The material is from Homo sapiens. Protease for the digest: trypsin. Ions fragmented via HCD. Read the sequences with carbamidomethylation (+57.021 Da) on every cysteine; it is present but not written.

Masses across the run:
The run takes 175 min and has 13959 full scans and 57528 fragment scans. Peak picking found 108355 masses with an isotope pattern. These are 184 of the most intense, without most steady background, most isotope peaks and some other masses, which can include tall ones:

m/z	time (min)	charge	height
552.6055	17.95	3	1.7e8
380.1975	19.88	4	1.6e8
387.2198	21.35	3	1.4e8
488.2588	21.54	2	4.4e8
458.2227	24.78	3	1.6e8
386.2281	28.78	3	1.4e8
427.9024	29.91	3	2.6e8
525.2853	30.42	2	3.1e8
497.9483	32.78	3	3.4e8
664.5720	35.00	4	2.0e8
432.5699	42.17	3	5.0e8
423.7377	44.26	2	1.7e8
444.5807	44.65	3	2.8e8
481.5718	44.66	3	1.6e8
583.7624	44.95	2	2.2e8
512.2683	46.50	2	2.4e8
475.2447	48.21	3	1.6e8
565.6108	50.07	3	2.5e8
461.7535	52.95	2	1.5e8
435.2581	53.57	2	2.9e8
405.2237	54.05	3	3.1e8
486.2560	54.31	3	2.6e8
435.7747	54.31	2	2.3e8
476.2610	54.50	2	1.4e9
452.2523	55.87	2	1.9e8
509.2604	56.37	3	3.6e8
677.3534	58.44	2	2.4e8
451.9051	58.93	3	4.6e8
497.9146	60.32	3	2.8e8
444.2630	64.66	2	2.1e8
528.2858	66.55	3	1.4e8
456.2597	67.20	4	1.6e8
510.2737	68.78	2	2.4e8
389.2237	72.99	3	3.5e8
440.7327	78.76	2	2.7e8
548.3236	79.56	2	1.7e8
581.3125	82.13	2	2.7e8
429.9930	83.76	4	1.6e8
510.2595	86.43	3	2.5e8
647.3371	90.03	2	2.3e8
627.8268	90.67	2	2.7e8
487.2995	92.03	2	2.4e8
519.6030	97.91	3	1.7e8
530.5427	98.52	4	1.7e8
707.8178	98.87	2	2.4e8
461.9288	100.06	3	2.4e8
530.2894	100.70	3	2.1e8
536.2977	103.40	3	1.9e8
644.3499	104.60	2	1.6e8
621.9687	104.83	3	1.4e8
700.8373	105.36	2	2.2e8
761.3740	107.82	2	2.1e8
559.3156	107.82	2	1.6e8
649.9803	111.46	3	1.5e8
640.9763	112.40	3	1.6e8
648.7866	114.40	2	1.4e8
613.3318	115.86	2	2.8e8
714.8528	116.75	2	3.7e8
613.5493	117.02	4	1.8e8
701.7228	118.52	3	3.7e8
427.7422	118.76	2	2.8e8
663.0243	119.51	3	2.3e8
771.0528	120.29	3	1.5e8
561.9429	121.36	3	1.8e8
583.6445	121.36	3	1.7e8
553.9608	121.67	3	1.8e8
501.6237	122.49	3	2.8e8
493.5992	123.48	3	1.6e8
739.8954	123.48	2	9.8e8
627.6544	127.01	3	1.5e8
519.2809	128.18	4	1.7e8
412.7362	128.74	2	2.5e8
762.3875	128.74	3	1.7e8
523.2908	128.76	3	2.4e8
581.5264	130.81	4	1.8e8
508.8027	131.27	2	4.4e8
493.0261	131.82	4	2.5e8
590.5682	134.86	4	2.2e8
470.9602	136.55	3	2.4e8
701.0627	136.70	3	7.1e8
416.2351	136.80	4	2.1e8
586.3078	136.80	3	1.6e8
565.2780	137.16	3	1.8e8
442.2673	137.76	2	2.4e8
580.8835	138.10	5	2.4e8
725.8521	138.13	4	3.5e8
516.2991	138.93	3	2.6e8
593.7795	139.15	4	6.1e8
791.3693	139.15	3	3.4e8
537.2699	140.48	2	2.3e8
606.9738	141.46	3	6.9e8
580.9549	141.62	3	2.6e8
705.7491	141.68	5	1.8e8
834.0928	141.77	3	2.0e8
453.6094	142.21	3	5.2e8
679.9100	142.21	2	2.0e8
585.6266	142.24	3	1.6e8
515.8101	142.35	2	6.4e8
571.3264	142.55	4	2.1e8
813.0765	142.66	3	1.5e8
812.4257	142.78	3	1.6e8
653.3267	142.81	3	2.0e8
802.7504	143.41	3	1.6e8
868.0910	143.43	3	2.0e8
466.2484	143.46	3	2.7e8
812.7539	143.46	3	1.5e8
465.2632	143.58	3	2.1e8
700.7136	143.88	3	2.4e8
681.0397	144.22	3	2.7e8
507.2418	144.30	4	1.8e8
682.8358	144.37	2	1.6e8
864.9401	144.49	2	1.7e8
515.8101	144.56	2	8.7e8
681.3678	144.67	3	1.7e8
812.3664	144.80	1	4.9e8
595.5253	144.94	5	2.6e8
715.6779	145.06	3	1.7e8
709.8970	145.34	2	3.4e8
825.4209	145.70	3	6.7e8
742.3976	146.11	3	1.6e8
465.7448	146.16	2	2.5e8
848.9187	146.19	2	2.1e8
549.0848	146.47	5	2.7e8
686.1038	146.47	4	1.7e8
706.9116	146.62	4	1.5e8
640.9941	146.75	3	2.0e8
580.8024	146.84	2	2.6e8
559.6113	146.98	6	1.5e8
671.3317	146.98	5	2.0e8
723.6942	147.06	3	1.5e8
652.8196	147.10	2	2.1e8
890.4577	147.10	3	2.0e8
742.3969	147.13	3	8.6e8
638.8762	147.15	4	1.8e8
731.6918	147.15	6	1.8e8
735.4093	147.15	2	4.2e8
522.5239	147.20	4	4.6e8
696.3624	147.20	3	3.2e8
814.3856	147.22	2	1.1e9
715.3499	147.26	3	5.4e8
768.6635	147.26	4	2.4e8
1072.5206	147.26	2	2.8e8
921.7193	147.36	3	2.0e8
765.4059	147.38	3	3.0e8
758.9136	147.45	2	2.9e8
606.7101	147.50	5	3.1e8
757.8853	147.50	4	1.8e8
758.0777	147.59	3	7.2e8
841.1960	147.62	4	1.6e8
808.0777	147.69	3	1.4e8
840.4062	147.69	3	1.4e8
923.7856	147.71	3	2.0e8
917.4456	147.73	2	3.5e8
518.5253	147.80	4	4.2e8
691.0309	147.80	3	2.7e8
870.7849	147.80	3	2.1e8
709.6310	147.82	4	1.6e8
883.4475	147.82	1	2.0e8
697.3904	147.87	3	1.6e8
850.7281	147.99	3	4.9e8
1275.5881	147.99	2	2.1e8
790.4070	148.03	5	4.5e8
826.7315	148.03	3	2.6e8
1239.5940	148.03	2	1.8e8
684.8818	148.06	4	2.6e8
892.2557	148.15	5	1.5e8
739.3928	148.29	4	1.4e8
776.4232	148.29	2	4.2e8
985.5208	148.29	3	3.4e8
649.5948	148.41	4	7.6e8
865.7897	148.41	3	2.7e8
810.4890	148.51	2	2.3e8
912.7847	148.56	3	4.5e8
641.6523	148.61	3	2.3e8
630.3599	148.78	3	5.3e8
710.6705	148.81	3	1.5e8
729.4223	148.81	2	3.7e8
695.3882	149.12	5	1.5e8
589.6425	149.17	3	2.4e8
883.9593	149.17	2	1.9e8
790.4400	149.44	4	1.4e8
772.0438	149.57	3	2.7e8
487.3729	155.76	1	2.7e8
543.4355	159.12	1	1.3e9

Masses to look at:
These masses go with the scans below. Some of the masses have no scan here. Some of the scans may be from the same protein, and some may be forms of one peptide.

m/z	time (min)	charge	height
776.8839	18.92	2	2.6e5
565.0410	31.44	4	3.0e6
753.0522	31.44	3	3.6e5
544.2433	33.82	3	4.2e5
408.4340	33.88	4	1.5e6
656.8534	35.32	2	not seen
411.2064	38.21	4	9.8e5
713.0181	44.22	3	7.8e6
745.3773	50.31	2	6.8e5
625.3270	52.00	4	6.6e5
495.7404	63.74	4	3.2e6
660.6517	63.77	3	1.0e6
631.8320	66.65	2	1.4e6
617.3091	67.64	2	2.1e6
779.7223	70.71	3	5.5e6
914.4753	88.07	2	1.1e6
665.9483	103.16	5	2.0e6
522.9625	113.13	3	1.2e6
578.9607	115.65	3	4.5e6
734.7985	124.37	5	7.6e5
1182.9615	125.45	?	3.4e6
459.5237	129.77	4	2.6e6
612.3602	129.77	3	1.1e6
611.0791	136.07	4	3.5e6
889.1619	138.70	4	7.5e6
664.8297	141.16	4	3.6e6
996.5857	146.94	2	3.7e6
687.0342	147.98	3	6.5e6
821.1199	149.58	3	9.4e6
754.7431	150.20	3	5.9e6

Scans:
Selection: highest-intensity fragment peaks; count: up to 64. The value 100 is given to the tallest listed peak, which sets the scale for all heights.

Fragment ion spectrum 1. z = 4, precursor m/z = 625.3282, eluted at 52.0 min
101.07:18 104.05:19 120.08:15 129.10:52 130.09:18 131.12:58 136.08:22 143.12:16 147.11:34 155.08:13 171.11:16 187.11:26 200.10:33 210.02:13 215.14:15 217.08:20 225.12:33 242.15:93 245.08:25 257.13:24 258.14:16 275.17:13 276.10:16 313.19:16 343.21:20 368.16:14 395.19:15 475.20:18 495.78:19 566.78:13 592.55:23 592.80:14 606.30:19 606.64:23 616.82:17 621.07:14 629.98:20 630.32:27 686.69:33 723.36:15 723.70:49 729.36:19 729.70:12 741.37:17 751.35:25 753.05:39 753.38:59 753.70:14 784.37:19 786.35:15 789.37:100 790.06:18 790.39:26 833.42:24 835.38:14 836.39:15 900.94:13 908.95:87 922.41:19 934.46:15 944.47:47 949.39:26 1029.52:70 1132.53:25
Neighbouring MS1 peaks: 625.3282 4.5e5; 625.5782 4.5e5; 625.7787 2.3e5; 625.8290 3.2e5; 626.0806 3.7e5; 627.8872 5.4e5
Candidate sequences:
* LQAQGLAPSERSKPLSSGTGEEQK, probability 90%
Labelled peaks: 101.07 is imm(Q), 129.10 is y1-H2O, 130.09 is y1-NH3, 147.11 is y1, 225.12 is b2-NH3, 242.15 is b2, 258.14 is y2-NH3, 275.17 is y2, 313.19 is b3, 566.78 is y11^2, 606.30 is y17^3, 606.64 is y17^3 isotope, 621.07 is parent-NH3^4, 629.98 is y18^3, 630.32 is y18^3 isotope, 686.69 is y20^3, 753.05 is y22^3, 753.38 is y22^3 isotope, 835.38 is y8, 908.95 is y17^2, 922.41 is y9, 944.47 is y18^2, 1029.52 is y20^2, 1132.53 is y11

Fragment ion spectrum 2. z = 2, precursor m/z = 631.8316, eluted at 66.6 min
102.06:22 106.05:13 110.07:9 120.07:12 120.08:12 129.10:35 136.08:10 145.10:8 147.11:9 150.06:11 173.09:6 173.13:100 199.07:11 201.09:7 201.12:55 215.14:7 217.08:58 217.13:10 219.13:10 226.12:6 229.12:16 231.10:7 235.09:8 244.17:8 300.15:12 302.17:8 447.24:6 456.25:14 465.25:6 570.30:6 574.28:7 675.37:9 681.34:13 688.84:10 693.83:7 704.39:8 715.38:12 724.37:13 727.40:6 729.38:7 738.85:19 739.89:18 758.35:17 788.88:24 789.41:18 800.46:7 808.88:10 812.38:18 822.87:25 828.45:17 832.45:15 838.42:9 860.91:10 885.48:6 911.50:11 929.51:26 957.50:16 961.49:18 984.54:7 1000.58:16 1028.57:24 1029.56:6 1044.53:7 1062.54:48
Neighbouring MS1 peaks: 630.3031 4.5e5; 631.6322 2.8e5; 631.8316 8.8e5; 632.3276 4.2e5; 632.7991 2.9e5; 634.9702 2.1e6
Candidate sequences:
* SLTEQRLTVES, probability 99%
Labelled peaks: 102.06 is imm(E), 106.05 is y1, 173.13 is a2, 201.12 is b2, 215.14 is LT internal, 217.08 is y2-H2O, 229.12 is VE internal, 231.10 is TE internal, 235.09 is y2, 302.17 is b3, 456.25 is b8-H2O^2, 465.25 is b8^2, 570.30 is b10-H2O^2, 704.39 is y6, 715.38 is b6, 800.46 is a7, 828.45 is b7, 832.45 is y7, 911.50 is b8-H2O, 929.51 is b8, 961.49 is y8, 1000.58 is a9, 1028.57 is b9, 1044.53 is y9-H2O, 1062.54 is y9

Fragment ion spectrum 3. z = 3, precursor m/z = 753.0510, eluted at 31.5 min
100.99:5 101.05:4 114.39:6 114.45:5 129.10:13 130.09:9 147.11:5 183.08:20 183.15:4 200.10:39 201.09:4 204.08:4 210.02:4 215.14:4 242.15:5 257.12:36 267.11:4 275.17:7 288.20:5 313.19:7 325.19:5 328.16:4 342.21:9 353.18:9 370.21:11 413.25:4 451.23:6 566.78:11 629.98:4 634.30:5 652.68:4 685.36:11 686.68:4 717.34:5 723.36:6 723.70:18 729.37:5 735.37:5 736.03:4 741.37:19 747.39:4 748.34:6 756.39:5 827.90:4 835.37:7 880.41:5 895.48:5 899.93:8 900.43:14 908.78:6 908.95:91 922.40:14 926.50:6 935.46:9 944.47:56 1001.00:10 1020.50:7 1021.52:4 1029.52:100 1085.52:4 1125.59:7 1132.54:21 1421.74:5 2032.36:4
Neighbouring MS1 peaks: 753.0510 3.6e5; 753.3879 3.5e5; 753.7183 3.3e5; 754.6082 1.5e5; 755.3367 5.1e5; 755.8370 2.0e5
Relative to scan 1, this peptide measures about 241.15 Da lighter. Shared peaks include scan 1's y8, y9, y11, y11^2, y17^2, y18^2, y20^2 and y20^3.
Candidate sequences:
* AQGLAPSERSKPLSSGTGEEQK, probability 90%
Labelled peaks: 129.10 is y1-H2O, 130.09 is y1-NH3, 147.11 is y1, 183.08 is b2-NH3, 200.10 is b2, 242.15 is GLA internal, 257.12 is b3, 275.17 is y2, 313.19 is SKP internal, 342.21 is a4, 353.18 is b4-NH3, 370.21 is b4, 566.78 is y11^2, 685.36 is PSERSK internal, 686.68 is y20^3, 729.37 is y21^3, 748.34 is y7, 835.37 is y8, 899.93 is y17-H2O^2, 900.43 is y17-NH3^2, 908.95 is y17^2, 922.40 is y9, 935.46 is y18-H2O^2, 944.47 is y18^2, 1001.00 is y19^2, 1029.52 is y20^2, 1125.59 is b11, 1132.54 is y11

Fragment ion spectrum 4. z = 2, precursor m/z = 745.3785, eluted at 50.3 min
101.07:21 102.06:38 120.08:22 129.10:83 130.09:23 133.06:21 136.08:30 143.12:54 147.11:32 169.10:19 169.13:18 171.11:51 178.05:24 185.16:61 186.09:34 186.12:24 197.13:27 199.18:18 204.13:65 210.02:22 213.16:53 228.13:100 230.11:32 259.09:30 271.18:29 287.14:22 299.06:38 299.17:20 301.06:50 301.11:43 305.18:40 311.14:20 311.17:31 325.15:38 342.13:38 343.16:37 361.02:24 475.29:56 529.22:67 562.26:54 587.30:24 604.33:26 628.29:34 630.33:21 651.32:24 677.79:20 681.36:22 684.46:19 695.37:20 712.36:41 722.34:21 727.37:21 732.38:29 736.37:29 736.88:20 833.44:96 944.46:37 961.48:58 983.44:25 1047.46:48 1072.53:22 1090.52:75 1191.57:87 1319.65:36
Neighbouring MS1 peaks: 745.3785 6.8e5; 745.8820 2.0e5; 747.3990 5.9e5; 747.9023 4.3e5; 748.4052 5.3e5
Candidate sequences:
* GLGATEQTQEGLTGK, probability 99%
Labelled peaks: 101.07 is imm(Q), 102.06 is imm(E), 129.10 is y1-H2O, 130.09 is y1-NH3, 143.12 is a2, 147.11 is y1, 171.11 is b2, 186.12 is y2-H2O, 204.13 is y2, 228.13 is b3, 230.11 is QT internal, 271.18 is a4, 299.17 is b4, 305.18 is y3, 475.29 is y5, 587.30 is y6-NH3, 604.33 is y6, 651.32 is y13-H2O^2, 732.38 is y7, 736.37 is parent-H2O^2, 736.88 is parent-NH3^2, 833.44 is y8, 944.46 is y9-NH3, 961.48 is y9, 1072.53 is y10-H2O, 1090.52 is y10, 1191.57 is y11, 1319.65 is y13

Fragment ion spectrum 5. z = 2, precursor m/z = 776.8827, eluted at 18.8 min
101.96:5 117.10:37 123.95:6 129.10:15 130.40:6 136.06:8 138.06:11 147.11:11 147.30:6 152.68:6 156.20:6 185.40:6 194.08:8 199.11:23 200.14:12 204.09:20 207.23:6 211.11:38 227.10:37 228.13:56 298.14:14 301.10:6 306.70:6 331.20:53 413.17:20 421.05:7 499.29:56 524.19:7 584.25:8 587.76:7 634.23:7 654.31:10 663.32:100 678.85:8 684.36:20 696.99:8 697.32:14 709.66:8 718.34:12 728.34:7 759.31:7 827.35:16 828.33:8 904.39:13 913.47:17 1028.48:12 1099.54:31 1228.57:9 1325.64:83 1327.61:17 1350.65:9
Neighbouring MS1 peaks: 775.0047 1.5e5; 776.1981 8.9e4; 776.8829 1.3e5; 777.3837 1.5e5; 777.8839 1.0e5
Candidate sequences:
* VQPEADTQGQPAPSK, probability 99%
Labelled peaks: 129.10 is y1-H2O, 147.11 is y1, 199.11 is PE-CO internal, 200.14 is a2, 211.11 is b2-NH3, 227.10 is PE internal, 228.13 is b2, 298.14 is PEA internal, 331.20 is y3, 413.17 is PEAD internal, 499.29 is y5, 654.31 is y13-H2O^2, 663.32 is y13^2, 684.36 is y7, 718.34 is y14-H2O^2, 913.47 is y9, 1028.48 is y10, 1099.54 is y11, 1228.57 is y12, 1325.64 is y13

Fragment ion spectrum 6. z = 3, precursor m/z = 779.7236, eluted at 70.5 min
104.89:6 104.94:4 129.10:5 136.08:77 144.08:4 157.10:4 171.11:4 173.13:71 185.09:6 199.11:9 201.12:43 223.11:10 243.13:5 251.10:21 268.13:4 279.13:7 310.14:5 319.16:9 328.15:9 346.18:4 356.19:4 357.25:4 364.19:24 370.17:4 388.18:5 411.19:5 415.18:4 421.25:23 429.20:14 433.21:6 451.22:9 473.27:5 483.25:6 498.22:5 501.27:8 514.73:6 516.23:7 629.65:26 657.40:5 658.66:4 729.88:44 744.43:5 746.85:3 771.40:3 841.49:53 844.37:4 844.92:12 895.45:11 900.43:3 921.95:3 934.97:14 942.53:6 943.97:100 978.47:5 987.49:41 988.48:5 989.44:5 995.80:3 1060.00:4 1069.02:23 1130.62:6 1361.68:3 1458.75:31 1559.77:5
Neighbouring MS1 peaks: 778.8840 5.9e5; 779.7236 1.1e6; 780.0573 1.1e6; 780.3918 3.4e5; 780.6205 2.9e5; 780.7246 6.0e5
Candidate sequences:
* SLYSPTETPSGSSTTPSSGRPLK, probability 99%
Labelled peaks: 129.10 is y1-H2O, 136.08 is imm(Y), 157.10 is SP-CO internal, 171.11 is PT-CO internal, 173.13 is a2, 185.09 is SP internal, 199.11 is PT internal, 201.12 is b2, 223.11 is YS-CO internal, 251.10 is YS internal, 310.14 is PTE-H2O internal, 328.15 is PTE internal, 346.18 is b3-H2O, 357.25 is y3, 364.19 is b3, 415.18 is SPTE internal, 421.25 is y8^2, 429.20 is PTET internal, 433.21 is b4-H2O, 451.22 is b4, 657.40 is y6, 658.66 is y20^3, 729.88 is y15^2, 744.43 is y7, 771.40 is y16-H2O^2, 841.49 is y8, 844.92 is y17^2, 895.45 is y18^2, 934.97 is y19-H2O^2, 942.53 is y9, 943.97 is y19^2, 987.49 is y20^2, 1069.02 is y21^2, 1130.62 is y11, 1458.75 is y15

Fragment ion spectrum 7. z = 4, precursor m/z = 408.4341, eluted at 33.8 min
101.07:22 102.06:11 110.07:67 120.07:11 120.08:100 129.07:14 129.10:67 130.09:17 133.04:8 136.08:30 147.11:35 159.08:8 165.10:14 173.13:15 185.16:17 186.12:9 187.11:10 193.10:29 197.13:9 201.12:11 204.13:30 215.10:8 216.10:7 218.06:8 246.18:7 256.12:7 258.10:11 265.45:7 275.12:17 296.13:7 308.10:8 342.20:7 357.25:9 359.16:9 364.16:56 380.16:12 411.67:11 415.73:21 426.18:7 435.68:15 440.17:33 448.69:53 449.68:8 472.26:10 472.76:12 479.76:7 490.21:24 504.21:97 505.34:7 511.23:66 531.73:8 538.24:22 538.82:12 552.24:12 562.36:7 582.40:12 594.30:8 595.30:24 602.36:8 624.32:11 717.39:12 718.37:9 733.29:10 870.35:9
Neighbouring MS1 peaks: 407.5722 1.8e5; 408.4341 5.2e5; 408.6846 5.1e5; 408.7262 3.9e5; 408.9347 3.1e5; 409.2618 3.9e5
Candidate sequences:
* HHCRACGQIFCGK, probability 99%
Labelled peaks: 101.07 is imm(Q), 110.07 is imm(H), 120.08 is imm(F), 129.10 is y1-H2O, 130.09 is y1-NH3, 133.04 is imm(C(cam)), 147.11 is y1, 186.12 is y2-H2O, 187.11 is y2-NH3, 204.13 is y2, 218.06 is CG internal, 256.12 is y4^2, 275.12 is b2, 296.13 is b4^2, 308.10 is FC internal, 364.16 is y3, 411.67 is b6^2, 440.17 is b7^2, 504.21 is b8^2, 511.23 is y4, 552.24 is b9-NH3^2, 624.32 is y5

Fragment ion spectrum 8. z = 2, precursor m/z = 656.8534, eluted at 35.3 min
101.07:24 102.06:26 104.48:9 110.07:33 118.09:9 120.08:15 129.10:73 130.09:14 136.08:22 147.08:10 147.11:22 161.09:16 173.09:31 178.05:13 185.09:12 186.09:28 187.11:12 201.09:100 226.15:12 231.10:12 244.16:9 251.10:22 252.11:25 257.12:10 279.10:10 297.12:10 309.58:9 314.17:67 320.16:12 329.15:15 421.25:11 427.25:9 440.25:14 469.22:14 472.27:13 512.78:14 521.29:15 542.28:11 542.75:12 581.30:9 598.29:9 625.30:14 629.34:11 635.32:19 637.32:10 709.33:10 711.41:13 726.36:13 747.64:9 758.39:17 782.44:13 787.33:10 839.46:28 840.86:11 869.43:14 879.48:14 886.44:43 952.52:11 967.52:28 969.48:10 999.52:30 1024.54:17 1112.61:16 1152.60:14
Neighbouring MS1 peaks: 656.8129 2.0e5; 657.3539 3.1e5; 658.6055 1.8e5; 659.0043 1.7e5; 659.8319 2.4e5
Candidate sequences:
* AELLQRQQGQAA, probability 99%
Labelled peaks: 101.07 is imm(Q), 102.06 is imm(E), 161.09 is y2, 173.09 is a2, 201.09 is b2, 257.12 is GQA internal, 314.17 is b3, 329.15 is y4-NH3, 427.25 is b4, 512.78 is b9^2, 711.41 is b6, 758.39 is y7, 839.46 is b7, 869.43 is y8-NH3, 886.44 is y8, 967.52 is b8, 999.52 is y9, 1024.54 is b9, 1112.61 is y10, 1152.60 is b10

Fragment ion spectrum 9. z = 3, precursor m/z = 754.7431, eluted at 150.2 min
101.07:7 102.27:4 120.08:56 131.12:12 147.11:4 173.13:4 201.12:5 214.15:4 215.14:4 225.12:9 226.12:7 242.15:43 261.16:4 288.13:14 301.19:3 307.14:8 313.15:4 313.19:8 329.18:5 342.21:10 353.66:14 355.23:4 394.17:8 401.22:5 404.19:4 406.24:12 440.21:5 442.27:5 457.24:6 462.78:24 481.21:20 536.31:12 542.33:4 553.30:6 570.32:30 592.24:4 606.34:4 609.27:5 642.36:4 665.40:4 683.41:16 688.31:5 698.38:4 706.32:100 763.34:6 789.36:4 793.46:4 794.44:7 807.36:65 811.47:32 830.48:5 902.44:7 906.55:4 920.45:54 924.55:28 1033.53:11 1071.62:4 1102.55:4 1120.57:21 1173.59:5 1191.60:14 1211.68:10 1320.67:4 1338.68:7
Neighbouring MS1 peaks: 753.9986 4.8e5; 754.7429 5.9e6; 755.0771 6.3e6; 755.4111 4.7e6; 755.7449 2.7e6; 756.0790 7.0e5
Candidate sequences:
* IQASGILQLFASLLTPQSSCK, probability 99%
Labelled peaks: 101.07 is imm(Q), 120.08 is imm(F), 147.11 is y1, 173.13 is SL-CO internal, 201.12 is SL internal, 214.15 is a2, 215.14 is LT internal, 225.12 is b2-NH3, 226.12 is PQ internal, 242.15 is b2, 261.16 is LF internal, 307.14 is y2, 313.15 is PQS internal, 313.19 is b3, 329.18 is ASGI internal, 353.66 is y6^2, 355.23 is ILQ internal, 394.17 is y3, 404.19 is y7^2, 440.21 is b5-NH3, 457.24 is b5, 481.21 is y4, 542.33 is a6, 553.30 is b6-NH3, 570.32 is b6, 592.24 is y5-NH3, 609.27 is y5, 665.40 is b7-H2O, 683.41 is b7, 688.31 is y6-H2O, 706.32 is y6, 789.36 is y7-H2O, 793.46 is b8-H2O, 794.44 is b8-NH3, 807.36 is y7, 811.47 is b8, 902.44 is y8-H2O, 906.55 is b9-H2O, 920.45 is y8, 924.55 is b9, 1033.53 is y9, 1071.62 is b10, 1102.55 is y10-H2O, 1120.57 is y10, 1173.59 is y11-H2O, 1191.60 is y11, 1211.68 is b12-H2O, 1320.67 is y12-H2O, 1338.68 is y12

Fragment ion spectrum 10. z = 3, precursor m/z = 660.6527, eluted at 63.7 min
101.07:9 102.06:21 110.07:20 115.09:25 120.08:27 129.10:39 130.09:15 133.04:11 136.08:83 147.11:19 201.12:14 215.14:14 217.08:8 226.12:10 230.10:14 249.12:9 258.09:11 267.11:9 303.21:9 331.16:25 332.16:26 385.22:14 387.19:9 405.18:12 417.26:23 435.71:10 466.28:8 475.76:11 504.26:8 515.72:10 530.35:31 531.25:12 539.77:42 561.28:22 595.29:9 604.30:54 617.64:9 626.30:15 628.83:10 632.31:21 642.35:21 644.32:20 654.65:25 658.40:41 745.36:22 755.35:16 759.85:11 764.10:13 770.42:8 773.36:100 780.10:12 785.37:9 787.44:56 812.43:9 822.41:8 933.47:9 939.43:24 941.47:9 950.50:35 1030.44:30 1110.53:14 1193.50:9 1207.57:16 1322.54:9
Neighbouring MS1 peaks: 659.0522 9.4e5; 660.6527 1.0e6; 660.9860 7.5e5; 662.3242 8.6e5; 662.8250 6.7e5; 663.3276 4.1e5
Candidate sequences:
* EVRVCEPCYEQLNRK, probability 99%
Labelled peaks: 101.07 is imm(Q), 102.06 is a1, 129.10 is y1-H2O, 130.09 is y1-NH3, 133.04 is imm(C(cam)), 136.08 is imm(Y), 147.11 is y1, 201.12 is a2, 230.10 is PC-CO internal, 258.09 is PC internal, 303.21 is y2, 385.22 is b3, 387.19 is b6^2, 417.26 is y3, 435.71 is b7^2, 466.28 is b4-H2O, 475.76 is y7^2, 515.72 is b8^2, 595.29 is y9-H2O^2, 604.30 is y9^2, 617.64 is y14^3, 626.30 is b5-H2O, 644.32 is b5, 654.65 is parent-H2O^3, 658.40 is y5, 745.36 is a6, 755.35 is b6-H2O, 773.36 is b6, 787.44 is y6, 933.47 is y7-NH3, 950.50 is y7, 1030.44 is b8, 1110.53 is y8, 1193.50 is b9, 1322.54 is b10

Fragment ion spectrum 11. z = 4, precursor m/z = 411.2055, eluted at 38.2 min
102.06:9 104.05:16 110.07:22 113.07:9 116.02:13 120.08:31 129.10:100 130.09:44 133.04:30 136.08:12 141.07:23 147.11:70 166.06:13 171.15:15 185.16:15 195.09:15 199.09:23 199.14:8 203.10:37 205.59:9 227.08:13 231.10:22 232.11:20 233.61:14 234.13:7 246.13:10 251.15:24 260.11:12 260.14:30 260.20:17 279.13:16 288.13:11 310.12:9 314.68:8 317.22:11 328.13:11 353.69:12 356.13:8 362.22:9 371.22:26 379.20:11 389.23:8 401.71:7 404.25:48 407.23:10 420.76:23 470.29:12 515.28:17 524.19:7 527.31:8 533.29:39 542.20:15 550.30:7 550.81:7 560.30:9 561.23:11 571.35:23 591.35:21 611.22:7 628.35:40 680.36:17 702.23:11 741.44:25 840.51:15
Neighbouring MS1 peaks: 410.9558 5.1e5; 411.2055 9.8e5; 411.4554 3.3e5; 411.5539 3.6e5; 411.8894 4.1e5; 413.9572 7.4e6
Candidate sequences:
* GHDTMCVVLTSRHK selected as M+1, probability 99%
Labelled peaks: 104.05 is imm(M), 110.07 is imm(H), 129.10 is y1-H2O, 130.09 is y1-NH3, 133.04 is imm(C(cam)), 147.11 is y1, 195.09 is b2, 310.12 is b3, 314.68 is y5^2, 362.22 is y6-H2O^2, 371.22 is y6^2, 420.76 is y7^2, 470.29 is y8^2, 524.19 is b5-H2O, 527.31 is y4, 542.20 is b5, 550.30 is y9^2, 628.35 is y5, 702.23 is b6, 741.44 is y6, 840.51 is y7

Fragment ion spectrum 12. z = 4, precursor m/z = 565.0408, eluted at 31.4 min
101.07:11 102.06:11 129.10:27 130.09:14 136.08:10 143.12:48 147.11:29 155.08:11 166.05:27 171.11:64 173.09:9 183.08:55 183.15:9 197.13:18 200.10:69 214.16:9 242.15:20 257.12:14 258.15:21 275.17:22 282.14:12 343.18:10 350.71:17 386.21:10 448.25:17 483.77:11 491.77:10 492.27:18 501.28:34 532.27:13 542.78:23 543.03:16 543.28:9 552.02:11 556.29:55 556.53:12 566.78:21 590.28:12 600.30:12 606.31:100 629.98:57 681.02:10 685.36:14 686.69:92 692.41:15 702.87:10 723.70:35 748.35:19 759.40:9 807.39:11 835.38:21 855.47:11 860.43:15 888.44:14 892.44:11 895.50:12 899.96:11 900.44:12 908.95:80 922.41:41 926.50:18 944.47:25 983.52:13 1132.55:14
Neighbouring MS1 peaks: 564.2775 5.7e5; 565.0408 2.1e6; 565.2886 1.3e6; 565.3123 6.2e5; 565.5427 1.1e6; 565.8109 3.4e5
Same neutral mass as scan 3, at another charge and at about the same time. Recurring here: scan 3's y7, y8, y9, y11, y11^2, y17^2, y18^2 and y20^3.
Candidate sequences:
* AQGLAPSERSKPLSSGTGEEQK, probability 99%
Labelled peaks: 101.07 is imm(Q), 102.06 is imm(E), 129.10 is y1-H2O, 130.09 is y1-NH3, 143.12 is GL-CO internal, 147.11 is y1, 171.11 is GL internal, 183.08 is b2-NH3, 200.10 is b2, 242.15 is GLA internal, 257.12 is b3, 258.15 is y2-NH3, 275.17 is y2, 386.21 is y3-H2O, 501.28 is ERSK internal, 543.28 is PLSSGT internal, 566.78 is y11^2, 590.28 is y5, 606.31 is y17^3, 629.98 is y18^3, 685.36 is PSERSK internal, 686.69 is y20^3, 748.35 is y7, 835.38 is y8, 860.43 is y16^2, 900.44 is y17-NH3^2, 908.95 is y17^2, 922.41 is y9, 944.47 is y18^2, 1132.55 is y11

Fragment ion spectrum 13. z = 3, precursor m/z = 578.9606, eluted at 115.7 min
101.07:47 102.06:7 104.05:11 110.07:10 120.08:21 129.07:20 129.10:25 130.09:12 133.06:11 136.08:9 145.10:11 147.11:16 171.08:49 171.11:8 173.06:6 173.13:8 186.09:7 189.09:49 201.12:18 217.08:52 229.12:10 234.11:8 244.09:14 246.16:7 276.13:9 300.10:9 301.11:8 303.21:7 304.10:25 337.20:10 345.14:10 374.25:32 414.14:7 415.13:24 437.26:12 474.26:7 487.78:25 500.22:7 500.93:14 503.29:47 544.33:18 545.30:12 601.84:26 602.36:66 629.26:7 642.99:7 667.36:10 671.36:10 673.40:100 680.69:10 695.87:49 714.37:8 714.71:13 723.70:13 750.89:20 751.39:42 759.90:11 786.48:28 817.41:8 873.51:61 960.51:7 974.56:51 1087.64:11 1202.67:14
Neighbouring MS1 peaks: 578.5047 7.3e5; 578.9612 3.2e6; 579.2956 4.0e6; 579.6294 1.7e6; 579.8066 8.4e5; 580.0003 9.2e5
Candidate sequences:
* TDQGMDLTSLAVEARK, probability 99%
Labelled peaks: 101.07 is imm(Q), 102.06 is imm(E), 104.05 is imm(M), 129.10 is y1-H2O, 130.09 is y1-NH3, 147.11 is y1, 171.11 is AV internal, 173.13 is SL-CO internal, 186.09 is QG internal, 189.09 is a2, 201.12 is SL internal, 217.08 is b2, 229.12 is DL internal, 244.09 is DQ internal, 301.11 is DQG internal, 303.21 is y2, 304.10 is GMD internal, 337.20 is y6^2, 345.14 is b3, 374.25 is y3, 437.26 is y8^2, 487.78 is y9^2, 503.29 is y4, 544.33 is y10^2, 601.84 is y11^2, 602.36 is y5, 667.36 is y12^2, 673.40 is y6, 695.87 is y13^2, 750.89 is y14-H2O^2, 751.39 is y14-NH3^2, 759.90 is y14^2, 786.48 is y7, 817.41 is y15^2, 873.51 is y8, 974.56 is y9, 1087.64 is y10, 1202.67 is y11

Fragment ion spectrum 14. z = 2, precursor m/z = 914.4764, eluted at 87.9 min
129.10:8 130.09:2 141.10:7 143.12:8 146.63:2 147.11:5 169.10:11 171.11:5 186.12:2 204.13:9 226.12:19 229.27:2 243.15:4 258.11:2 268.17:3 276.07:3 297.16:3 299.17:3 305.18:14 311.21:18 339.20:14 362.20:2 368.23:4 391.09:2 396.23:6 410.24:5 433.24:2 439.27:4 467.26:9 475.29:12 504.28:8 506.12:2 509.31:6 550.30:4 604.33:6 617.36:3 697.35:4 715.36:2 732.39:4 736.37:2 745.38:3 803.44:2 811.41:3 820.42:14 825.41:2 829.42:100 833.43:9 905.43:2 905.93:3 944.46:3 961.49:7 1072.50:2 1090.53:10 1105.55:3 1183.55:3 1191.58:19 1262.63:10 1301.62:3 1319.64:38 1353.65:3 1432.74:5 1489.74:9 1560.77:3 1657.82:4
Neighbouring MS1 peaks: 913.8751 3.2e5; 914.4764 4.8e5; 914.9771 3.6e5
Compared with scan 4, this peptide measures about 338.20 Da heavier. Recurring here: scan 4's y5, y6, y7, y8, y9, y10, y11 and y13. Shifted by that mass: scan 4's b2 to 509.31 (b6 here).
Candidate sequences:
* AVPAGLGATEQTQEGLTGK, probability 99%
Labelled peaks: 129.10 is y1-H2O, 130.09 is y1-NH3, 141.10 is PA-CO internal, 143.12 is a2, 147.11 is y1, 169.10 is PA internal, 171.11 is b2, 186.12 is y2-H2O, 204.13 is y2, 226.12 is PAG internal, 258.11 is EQ internal, 268.17 is b3, 299.17 is AGLG internal, 305.18 is y3, 311.21 is a4, 339.20 is b4, 368.23 is a5, 396.23 is b5, 467.26 is PAGLGA internal, 475.29 is y5, 509.31 is b6, 604.33 is y6, 715.36 is y7-NH3, 732.39 is y7, 736.37 is y15-H2O^2, 745.38 is y15^2, 820.42 is y17-H2O^2, 829.42 is y17^2, 833.43 is y8, 944.46 is y9-NH3, 961.49 is y9, 1090.53 is y10, 1191.58 is y11, 1262.63 is y12, 1301.62 is y13-H2O, 1319.64 is y13, 1353.65 is b14, 1432.74 is y14, 1489.74 is y15, 1560.77 is y16, 1657.82 is y17

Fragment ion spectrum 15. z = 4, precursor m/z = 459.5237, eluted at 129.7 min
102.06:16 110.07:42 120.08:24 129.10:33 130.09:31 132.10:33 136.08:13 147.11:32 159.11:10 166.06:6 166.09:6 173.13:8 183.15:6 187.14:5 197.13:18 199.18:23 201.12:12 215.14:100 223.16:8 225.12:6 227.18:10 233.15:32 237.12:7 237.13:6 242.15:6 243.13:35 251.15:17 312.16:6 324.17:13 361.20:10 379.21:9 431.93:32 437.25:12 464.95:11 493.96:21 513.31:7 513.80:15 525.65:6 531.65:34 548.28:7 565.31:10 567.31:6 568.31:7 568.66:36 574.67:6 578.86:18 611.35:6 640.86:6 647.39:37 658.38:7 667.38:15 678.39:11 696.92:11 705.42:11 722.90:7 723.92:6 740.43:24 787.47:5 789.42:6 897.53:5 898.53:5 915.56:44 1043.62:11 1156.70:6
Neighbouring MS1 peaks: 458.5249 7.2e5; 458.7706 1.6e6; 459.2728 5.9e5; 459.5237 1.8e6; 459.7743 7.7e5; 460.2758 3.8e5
Candidate sequences:
* LELSVHLQPITRSTLK, probability 99%
Labelled peaks: 102.06 is imm(E), 110.07 is imm(H), 129.10 is y1-H2O, 130.09 is y1-NH3, 147.11 is y1, 173.13 is LS-CO internal, 201.12 is LS internal, 215.14 is a2, 223.16 is HL-CO internal, 225.12 is b2-H2O, 237.13 is VH internal, 242.15 is LQ internal, 243.13 is b2, 251.15 is HL internal, 324.17 is SVH internal, 379.21 is HLQ internal, 431.93 is y11^3, 437.25 is LSVH internal, 464.95 is y12^3, 493.96 is y13^3, 513.31 is y9-H2O^2, 513.80 is y9-NH3^2, 531.65 is y14^3, 574.67 is y15^3, 578.86 is y10^2, 647.39 is y11^2, 696.92 is y12^2, 705.42 is y6, 740.43 is y13^2, 898.53 is y8-NH3, 915.56 is y8, 1043.62 is y9, 1156.70 is y10

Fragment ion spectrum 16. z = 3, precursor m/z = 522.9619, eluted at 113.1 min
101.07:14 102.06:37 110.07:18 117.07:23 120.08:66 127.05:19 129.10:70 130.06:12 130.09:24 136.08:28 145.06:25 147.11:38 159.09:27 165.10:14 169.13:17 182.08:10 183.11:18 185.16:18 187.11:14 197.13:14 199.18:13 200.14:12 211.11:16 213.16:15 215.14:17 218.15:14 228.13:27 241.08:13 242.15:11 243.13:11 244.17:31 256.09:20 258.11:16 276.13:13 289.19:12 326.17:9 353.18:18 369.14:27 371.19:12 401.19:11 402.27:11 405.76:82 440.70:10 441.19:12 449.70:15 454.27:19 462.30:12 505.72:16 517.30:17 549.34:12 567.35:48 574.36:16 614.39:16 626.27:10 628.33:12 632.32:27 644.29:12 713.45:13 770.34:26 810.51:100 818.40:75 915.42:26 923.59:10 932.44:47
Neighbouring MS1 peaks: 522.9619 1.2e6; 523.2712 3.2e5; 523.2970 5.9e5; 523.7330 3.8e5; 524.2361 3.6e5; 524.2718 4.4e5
Candidate sequences:
* GSEEQLLPVEKLPK, probability 99%
Labelled peaks: 101.07 is imm(Q), 102.06 is imm(E), 117.07 is a2, 127.05 is b2-H2O, 129.10 is y1-H2O, 130.09 is y1-NH3, 145.06 is b2, 147.11 is y1, 244.17 is y2, 256.09 is b3-H2O, 326.17 is PVE internal, 353.18 is EQL-H2O internal, 371.19 is EQL internal, 405.76 is y7^2, 454.27 is PVEK internal, 462.30 is y8^2, 567.35 is PVEKL internal, 574.36 is y10-NH3^2, 614.39 is y5, 626.27 is b6-H2O, 644.29 is b6, 810.51 is y7, 923.59 is y8

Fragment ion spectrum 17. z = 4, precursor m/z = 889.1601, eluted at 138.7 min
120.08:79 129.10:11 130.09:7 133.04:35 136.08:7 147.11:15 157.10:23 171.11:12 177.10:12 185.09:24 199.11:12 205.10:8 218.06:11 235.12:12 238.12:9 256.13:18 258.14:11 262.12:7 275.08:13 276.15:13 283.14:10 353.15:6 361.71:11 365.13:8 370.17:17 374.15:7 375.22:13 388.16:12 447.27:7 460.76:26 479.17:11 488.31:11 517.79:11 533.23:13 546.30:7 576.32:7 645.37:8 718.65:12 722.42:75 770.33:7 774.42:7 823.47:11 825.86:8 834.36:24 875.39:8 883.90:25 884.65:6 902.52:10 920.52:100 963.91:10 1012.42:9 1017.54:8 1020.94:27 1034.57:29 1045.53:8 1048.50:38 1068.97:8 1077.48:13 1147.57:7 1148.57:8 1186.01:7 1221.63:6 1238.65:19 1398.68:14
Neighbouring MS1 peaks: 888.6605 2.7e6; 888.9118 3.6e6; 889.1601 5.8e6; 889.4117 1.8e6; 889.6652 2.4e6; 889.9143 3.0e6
Candidate sequences:
* SPANYNTCTTCRLQVCNLCGFNPTPHLVEK selected as M+2, probability 95%
Labelled peaks: 120.08 is imm(F), 129.10 is y1-H2O, 130.09 is y1-NH3, 133.04 is imm(C(cam)), 136.08 is imm(Y), 147.11 is y1, 157.10 is a2, 171.11 is PT-CO internal, 177.10 is GF-CO internal, 185.09 is b2, 199.11 is PT internal, 205.10 is GF internal, 218.06 is CG internal, 235.12 is PH internal, 238.12 is b3-H2O, 256.13 is b3, 258.14 is y2-H2O, 262.12 is FN internal, 275.08 is CN internal, 276.15 is y2, 283.14 is PAN internal, 353.15 is b4-NH3, 361.71 is y6^2, 365.13 is CGF internal, 370.17 is b4, 374.15 is VCN internal, 375.22 is y3, 388.16 is QVC internal, 447.27 is PHLV internal, 460.76 is y8^2, 479.17 is CGFN internal, 488.31 is y4, 517.79 is y9^2, 533.23 is b5, 546.30 is PTPHL internal, 645.37 is PTPHLV internal, 722.42 is y6, 770.33 is b13^2, 823.47 is y7, 825.86 is b14-NH3^2, 834.36 is b14^2, 875.39 is b15-NH3^2, 883.90 is b15^2, 902.52 is y8-H2O, 920.52 is y8, 963.91 is b16^2, 1012.42 is b17-NH3^2, 1017.54 is y9-NH3, 1020.94 is b17^2, 1034.57 is y9, 1068.97 is b18-NH3^2, 1077.48 is b18^2, 1186.01 is b20^2, 1221.63 is y11-NH3, 1238.65 is y11, 1398.68 is y12

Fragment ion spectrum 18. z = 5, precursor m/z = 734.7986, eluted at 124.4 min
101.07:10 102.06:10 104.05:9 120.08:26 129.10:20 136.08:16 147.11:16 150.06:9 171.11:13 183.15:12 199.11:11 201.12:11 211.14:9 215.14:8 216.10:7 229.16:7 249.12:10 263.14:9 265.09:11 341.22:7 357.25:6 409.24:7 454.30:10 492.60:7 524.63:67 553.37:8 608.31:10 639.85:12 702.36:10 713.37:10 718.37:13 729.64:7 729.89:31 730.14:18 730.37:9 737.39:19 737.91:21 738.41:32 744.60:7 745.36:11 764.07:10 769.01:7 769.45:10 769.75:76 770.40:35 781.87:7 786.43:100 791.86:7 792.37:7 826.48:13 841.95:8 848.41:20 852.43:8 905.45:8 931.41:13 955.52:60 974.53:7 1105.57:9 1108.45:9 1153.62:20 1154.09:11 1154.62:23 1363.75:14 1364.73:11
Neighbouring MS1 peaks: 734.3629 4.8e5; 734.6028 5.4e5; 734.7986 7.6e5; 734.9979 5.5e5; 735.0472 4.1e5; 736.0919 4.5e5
Candidate sequences:
* RLLEGSLGEPTPLPPPTSQQPPVGAPHRASGTSPLK, probability 90%
Labelled peaks: 101.07 is imm(Q), 102.06 is imm(E), 129.10 is y1-H2O, 147.11 is y1, 171.11 is LG internal, 183.15 is PL-CO internal, 199.11 is PT internal, 201.12 is SL internal, 211.14 is PL internal, 216.10 is SQ internal, 357.25 is y3, 409.24 is PTPL internal, 524.63 is y16^3, 608.31 is PPPTSQ internal, 639.85 is y13^2, 737.39 is y22^3, 737.91 is y15^2, 738.41 is y15^2 isotope, 769.45 is b7, 769.75 is y23^3, 786.43 is y16^2, 826.48 is b8, 841.95 is y17-NH3^2, 955.52 is b9, 1105.57 is y22^2, 1153.62 is b11, 1154.09 is y23^2, 1154.62 is b11 isotope, 1363.75 is b13

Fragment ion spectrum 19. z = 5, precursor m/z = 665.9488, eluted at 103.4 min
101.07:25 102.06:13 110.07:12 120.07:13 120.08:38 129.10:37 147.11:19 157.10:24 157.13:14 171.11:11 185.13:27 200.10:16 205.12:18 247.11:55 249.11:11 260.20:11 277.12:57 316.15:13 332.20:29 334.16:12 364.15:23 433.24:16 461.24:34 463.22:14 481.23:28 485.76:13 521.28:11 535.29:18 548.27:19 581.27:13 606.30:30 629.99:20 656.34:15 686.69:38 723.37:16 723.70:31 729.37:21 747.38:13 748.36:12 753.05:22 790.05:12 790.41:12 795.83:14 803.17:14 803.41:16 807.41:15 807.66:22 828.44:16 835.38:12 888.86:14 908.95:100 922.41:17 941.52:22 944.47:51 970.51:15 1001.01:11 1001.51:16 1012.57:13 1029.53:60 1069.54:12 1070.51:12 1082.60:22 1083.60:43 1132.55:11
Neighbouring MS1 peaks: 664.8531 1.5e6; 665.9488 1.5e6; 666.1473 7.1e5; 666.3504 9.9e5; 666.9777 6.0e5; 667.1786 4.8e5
Compared with scan 1, this peptide measures about 827.42 Da heavier. Recurring here: that scan's y11, y17^2, y17^3, y18^2, y18^3, y20^2, y20^3 and y22^3.
Candidate sequences:
* VGSSMRPLLQAQGLAPSERSKPLSSGTGEEQK, probability 90%
Labelled peaks: 101.07 is imm(Q), 102.06 is imm(E), 129.10 is a2, 147.11 is y1, 157.10 is b2, 535.29 is b10^2, 606.30 is y17^3, 629.99 is y18^3, 686.69 is y20^3, 729.37 is y21^3, 753.05 is y22^3, 828.44 is b8, 835.38 is y8, 908.95 is y17^2, 922.41 is y9, 941.52 is b9, 944.47 is y18^2, 1001.01 is y19^2, 1001.51 is y19^2 isotope, 1029.53 is y20^2, 1132.55 is y11

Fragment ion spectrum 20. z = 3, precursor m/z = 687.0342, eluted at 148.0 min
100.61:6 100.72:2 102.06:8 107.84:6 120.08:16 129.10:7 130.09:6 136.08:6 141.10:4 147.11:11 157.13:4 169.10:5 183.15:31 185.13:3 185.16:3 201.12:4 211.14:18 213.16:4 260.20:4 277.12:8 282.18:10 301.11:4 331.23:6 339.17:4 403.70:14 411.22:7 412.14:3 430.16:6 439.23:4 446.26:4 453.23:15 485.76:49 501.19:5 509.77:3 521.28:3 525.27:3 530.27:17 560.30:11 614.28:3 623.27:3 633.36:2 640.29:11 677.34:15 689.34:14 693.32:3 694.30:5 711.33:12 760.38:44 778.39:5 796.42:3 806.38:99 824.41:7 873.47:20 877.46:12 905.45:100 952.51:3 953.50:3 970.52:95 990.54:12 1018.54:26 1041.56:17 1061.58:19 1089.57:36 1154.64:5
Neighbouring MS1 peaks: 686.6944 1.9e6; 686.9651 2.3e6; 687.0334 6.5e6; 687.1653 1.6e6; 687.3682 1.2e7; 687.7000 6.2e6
Candidate sequences:
* REMIFEVLAPLAENDAIK, probability 99%
Labelled peaks: 102.06 is imm(E), 120.08 is imm(F), 129.10 is y1-H2O, 130.09 is y1-NH3, 141.10 is AP-CO internal, 147.11 is y1, 157.13 is LA-CO internal, 169.10 is AP internal, 183.15 is PL-CO internal, 185.13 is LA internal, 185.16 is VL-CO internal, 211.14 is PL internal, 213.16 is VL internal, 260.20 is y2, 277.12 is FE internal, 282.18 is LAP internal, 301.11 is NDA internal, 331.23 is y3, 339.17 is b5^2, 403.70 is b6^2, 411.22 is PLAE internal, 430.16 is AEND internal, 446.26 is y4, 453.23 is b7^2, 485.76 is y9^2, 509.77 is b8^2, 521.28 is y10^2, 530.27 is b4, 560.30 is y5, 640.29 is PLAEND internal, 677.34 is b5, 689.34 is y6, 760.38 is y7, 778.39 is a6, 806.38 is b6, 873.47 is y8, 877.46 is a7, 905.45 is b7, 952.51 is y9-H2O, 953.50 is y9-NH3, 970.52 is y9, 990.54 is a8, 1018.54 is b8, 1041.56 is y10, 1061.58 is a9, 1089.57 is b9, 1154.64 is y11

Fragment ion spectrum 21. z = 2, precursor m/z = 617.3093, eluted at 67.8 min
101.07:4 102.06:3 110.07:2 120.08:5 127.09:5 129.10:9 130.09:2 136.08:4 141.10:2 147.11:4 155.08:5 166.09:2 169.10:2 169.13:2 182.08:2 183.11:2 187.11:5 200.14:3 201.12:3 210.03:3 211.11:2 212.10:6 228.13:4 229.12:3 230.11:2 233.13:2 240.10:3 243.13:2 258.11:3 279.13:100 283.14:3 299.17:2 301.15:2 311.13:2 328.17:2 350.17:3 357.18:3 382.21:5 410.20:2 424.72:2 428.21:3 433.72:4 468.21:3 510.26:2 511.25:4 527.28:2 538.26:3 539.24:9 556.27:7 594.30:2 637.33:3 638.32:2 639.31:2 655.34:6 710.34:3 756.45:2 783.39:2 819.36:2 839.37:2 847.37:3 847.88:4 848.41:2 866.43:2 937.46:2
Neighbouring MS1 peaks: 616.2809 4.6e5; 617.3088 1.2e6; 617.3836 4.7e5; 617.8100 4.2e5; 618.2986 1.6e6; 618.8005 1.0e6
Candidate sequences:
* QVEQAVQTAPY, probability 99%
Labelled peaks: 101.07 is a1, 102.06 is imm(E), 136.08 is imm(Y), 141.10 is AP-CO internal, 169.10 is AP internal, 182.08 is y1, 200.14 is a2, 201.12 is VE-CO internal, 211.11 is b2-NH3, 212.10 is QT-H2O internal, 228.13 is b2, 229.12 is VE internal, 230.11 is QT internal, 240.10 is EQ-H2O internal, 258.11 is EQ internal, 279.13 is y2, 283.14 is QTA-H2O internal, 299.17 is QAV internal, 301.15 is QTA internal, 350.17 is y3, 357.18 is b3, 428.21 is VEQA internal, 468.21 is b4-NH3, 538.26 is b5-H2O, 539.24 is b5-NH3, 556.27 is b5, 637.33 is b6-H2O, 638.32 is b6-NH3, 655.34 is b6, 866.43 is b8-H2O, 937.46 is b9-H2O

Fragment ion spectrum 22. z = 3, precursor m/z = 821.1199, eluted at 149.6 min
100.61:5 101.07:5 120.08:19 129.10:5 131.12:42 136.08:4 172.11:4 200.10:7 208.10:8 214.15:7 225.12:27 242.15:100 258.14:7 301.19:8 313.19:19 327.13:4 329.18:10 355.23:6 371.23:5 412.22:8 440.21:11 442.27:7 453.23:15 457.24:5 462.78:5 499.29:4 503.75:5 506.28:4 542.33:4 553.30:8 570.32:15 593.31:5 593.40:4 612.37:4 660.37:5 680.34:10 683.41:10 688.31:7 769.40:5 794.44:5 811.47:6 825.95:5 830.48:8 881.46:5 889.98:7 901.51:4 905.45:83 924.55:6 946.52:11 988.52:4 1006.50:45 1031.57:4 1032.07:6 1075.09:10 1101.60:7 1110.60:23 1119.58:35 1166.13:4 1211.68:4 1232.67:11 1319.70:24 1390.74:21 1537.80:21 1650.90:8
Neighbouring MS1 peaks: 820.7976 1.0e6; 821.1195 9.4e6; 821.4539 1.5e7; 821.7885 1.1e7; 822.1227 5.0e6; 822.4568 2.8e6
Against scan 9, this peptide measures about 199.13 Da heavier. The peaks in common include that scan's b2, b3, b5, b6, b7, b8 and b9. Shifted by that mass, divided by the ion's charge: scan 9's y2 to 506.28 (y4 here), y3 to 593.31 (y5 here), y4 to 680.34 (y6 here), y6 to 905.45 (y8 here), y6^2 to 453.23 (y8^2 here).
Candidate sequences:
* IQASGILQLFASLLTPQSSCKAK, probability 99%
Labelled peaks: 101.07 is imm(Q), 120.08 is imm(F), 129.10 is y1-H2O, 172.11 is QA-CO internal, 200.10 is QA internal, 214.15 is a2, 225.12 is b2-NH3, 242.15 is b2, 258.14 is SGI internal, 313.19 is b3, 329.18 is ASGI internal, 355.23 is ILQ internal, 371.23 is SGIL internal, 440.21 is b5-NH3, 453.23 is y8^2, 457.24 is b5, 503.75 is y9^2, 506.28 is y4, 542.33 is a6, 553.30 is b6-NH3, 570.32 is b6, 593.31 is y5, 680.34 is y6, 683.41 is b7, 688.31 is PQSSCK internal, 769.40 is y14^2, 794.44 is b8-NH3, 811.47 is b8, 825.95 is y15^2, 881.46 is y16-NH3^2, 889.98 is y16^2, 905.45 is y8, 924.55 is b9, 946.52 is y17^2, 1006.50 is y9, 1031.57 is y19^2, 1032.07 is y19^2 isotope, 1075.09 is y20^2, 1101.60 is y21-H2O^2, 1110.60 is y21^2, 1119.58 is y10, 1166.13 is y22-NH3^2, 1211.68 is b12-H2O, 1232.67 is y11, 1319.70 is y12, 1390.74 is y13, 1537.80 is y14, 1650.90 is y15

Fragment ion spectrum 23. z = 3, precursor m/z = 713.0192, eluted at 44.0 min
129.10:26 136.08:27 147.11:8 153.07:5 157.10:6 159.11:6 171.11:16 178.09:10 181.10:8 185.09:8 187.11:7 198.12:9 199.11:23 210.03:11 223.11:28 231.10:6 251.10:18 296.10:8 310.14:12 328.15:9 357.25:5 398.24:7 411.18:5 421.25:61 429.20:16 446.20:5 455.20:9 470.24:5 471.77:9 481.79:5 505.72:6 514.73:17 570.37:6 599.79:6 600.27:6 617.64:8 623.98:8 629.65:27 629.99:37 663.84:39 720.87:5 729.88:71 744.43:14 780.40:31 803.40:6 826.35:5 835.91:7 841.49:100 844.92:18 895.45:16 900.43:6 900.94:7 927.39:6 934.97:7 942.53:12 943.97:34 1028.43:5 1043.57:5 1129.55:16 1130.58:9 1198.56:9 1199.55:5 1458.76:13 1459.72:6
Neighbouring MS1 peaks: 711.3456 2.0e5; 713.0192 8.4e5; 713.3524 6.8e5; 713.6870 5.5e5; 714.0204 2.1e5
Compared with scan 6, the neutral mass is about 200.11 Da lighter. Shared peaks include that scan's y8, y8^2, y9, y15, y15^2, y17^2, y18^2 and y19^2. Moved by the same mass: that scan's b4 to 251.10 (b2 here).
Candidate sequences:
* YSPTETPSGSSTTPSSGRPLK, probability 99%
Labelled peaks: 129.10 is y1-H2O, 136.08 is imm(Y), 147.11 is y1, 157.10 is SP-CO internal, 171.11 is PT-CO internal, 181.10 is PT-H2O internal, 185.09 is SP internal, 199.11 is PT internal, 223.11 is a2, 231.10 is TE internal, 251.10 is b2, 310.14 is PTE-H2O internal, 328.15 is PTE internal, 357.25 is y3, 421.25 is y8^2, 429.20 is PTET internal, 471.77 is y9^2, 570.37 is y5, 629.65 is y19^3, 629.99 is y19^3 isotope, 729.88 is y15^2, 744.43 is y7, 780.40 is y16^2, 835.91 is y17-H2O^2, 841.49 is y8, 844.92 is y17^2, 895.45 is y18^2, 934.97 is y19-H2O^2, 942.53 is y9, 943.97 is y19^2, 1043.57 is y10, 1458.76 is y15

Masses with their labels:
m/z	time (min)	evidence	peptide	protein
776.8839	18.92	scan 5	VQPEADTQGQPAPSK	BSN
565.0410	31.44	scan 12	AQGLAPSERSKPLSSGTGEEQK	BSN
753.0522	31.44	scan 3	AQGLAPSERSKPLSSGTGEEQK	BSN
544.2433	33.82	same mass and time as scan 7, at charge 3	HHCRACGQIFCGK	HGS
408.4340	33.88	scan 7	HHCRACGQIFCGK	HGS
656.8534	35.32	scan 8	AELLQRQQGQAA	BSN
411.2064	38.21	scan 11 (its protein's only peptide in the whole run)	GHDTMCVVLTSRHK selected as M+1	KATNB1 (rests on one peptide)
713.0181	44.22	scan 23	YSPTETPSGSSTTPSSGRPLK	BSN
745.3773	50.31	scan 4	GLGATEQTQEGLTGK	BSN
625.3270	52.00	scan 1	LQAQGLAPSERSKPLSSGTGEEQK	BSN
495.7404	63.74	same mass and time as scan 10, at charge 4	EVRVCEPCYEQLNRK	HGS
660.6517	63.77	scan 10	EVRVCEPCYEQLNRK	HGS
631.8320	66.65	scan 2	SLTEQRLTVES	RAP1GDS1
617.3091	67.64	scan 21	QVEQAVQTAPY	BSN
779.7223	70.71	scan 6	SLYSPTETPSGSSTTPSSGRPLK	BSN
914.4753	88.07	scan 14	AVPAGLGATEQTQEGLTGK	BSN
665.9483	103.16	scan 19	VGSSMRPLLQAQGLAPSERSKPLSSGTGEEQK	BSN
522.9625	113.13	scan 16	GSEEQLLPVEKLPK	SNRNP200
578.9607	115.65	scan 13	TDQGMDLTSLAVEARK	BSN
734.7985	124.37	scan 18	RLLEGSLGEPTPLPPPTSQQPPVGAPHRASGTSPLK	BSN
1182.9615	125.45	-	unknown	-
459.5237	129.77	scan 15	LELSVHLQPITRSTLK	SNRNP200
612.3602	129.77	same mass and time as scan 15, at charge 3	LELSVHLQPITRSTLK	SNRNP200
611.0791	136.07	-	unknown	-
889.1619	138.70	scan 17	SPANYNTCTTCRLQVCNLCGFNPTPHLVEK selected as M+2	BSN
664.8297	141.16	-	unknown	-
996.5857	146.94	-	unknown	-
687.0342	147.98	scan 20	REMIFEVLAPLAENDAIK	RAP1GDS1
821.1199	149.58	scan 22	IQASGILQLFASLLTPQSSCKAK	RAP1GDS1
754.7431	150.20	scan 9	IQASGILQLFASLLTPQSSCK	RAP1GDS1

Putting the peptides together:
- Scans 1, 3, 4, 5, 6, 8, 12, 13, 14, 17, 18, 19, 21 and 23: 13 peptides of Protein bassoon (BSN, Q9UPA5). These scans cover residues 331-349, 367-381, 478-507, 519-554, 727-758, 1160-1182, 1195-1206, 1680-1695 and 1776-1786 of its 3926 residues.
- Scans 2, 9, 20 and 22: 4 peptides of Rap1 GTPase-GDP dissociation stimulator 1 (RAP1GDS1, P52306). These scans cover residues 45-67, 241-258 and 597-607 of its 607 residues.
- Scans 7 and 10: 2 peptides of Hepatocyte growth factor-regulated tyrosine kinase substrate (HGS, O14964). These scans cover residues 180-192 and 208-222 of its 777 residues.
- Scans 15 and 16: 2 peptides of U5 small nuclear ribonucleoprotein 200 kDa helicase (SNRNP200, O75643). These scans cover residues 456-469 and 1184-1199 of its 2136 residues.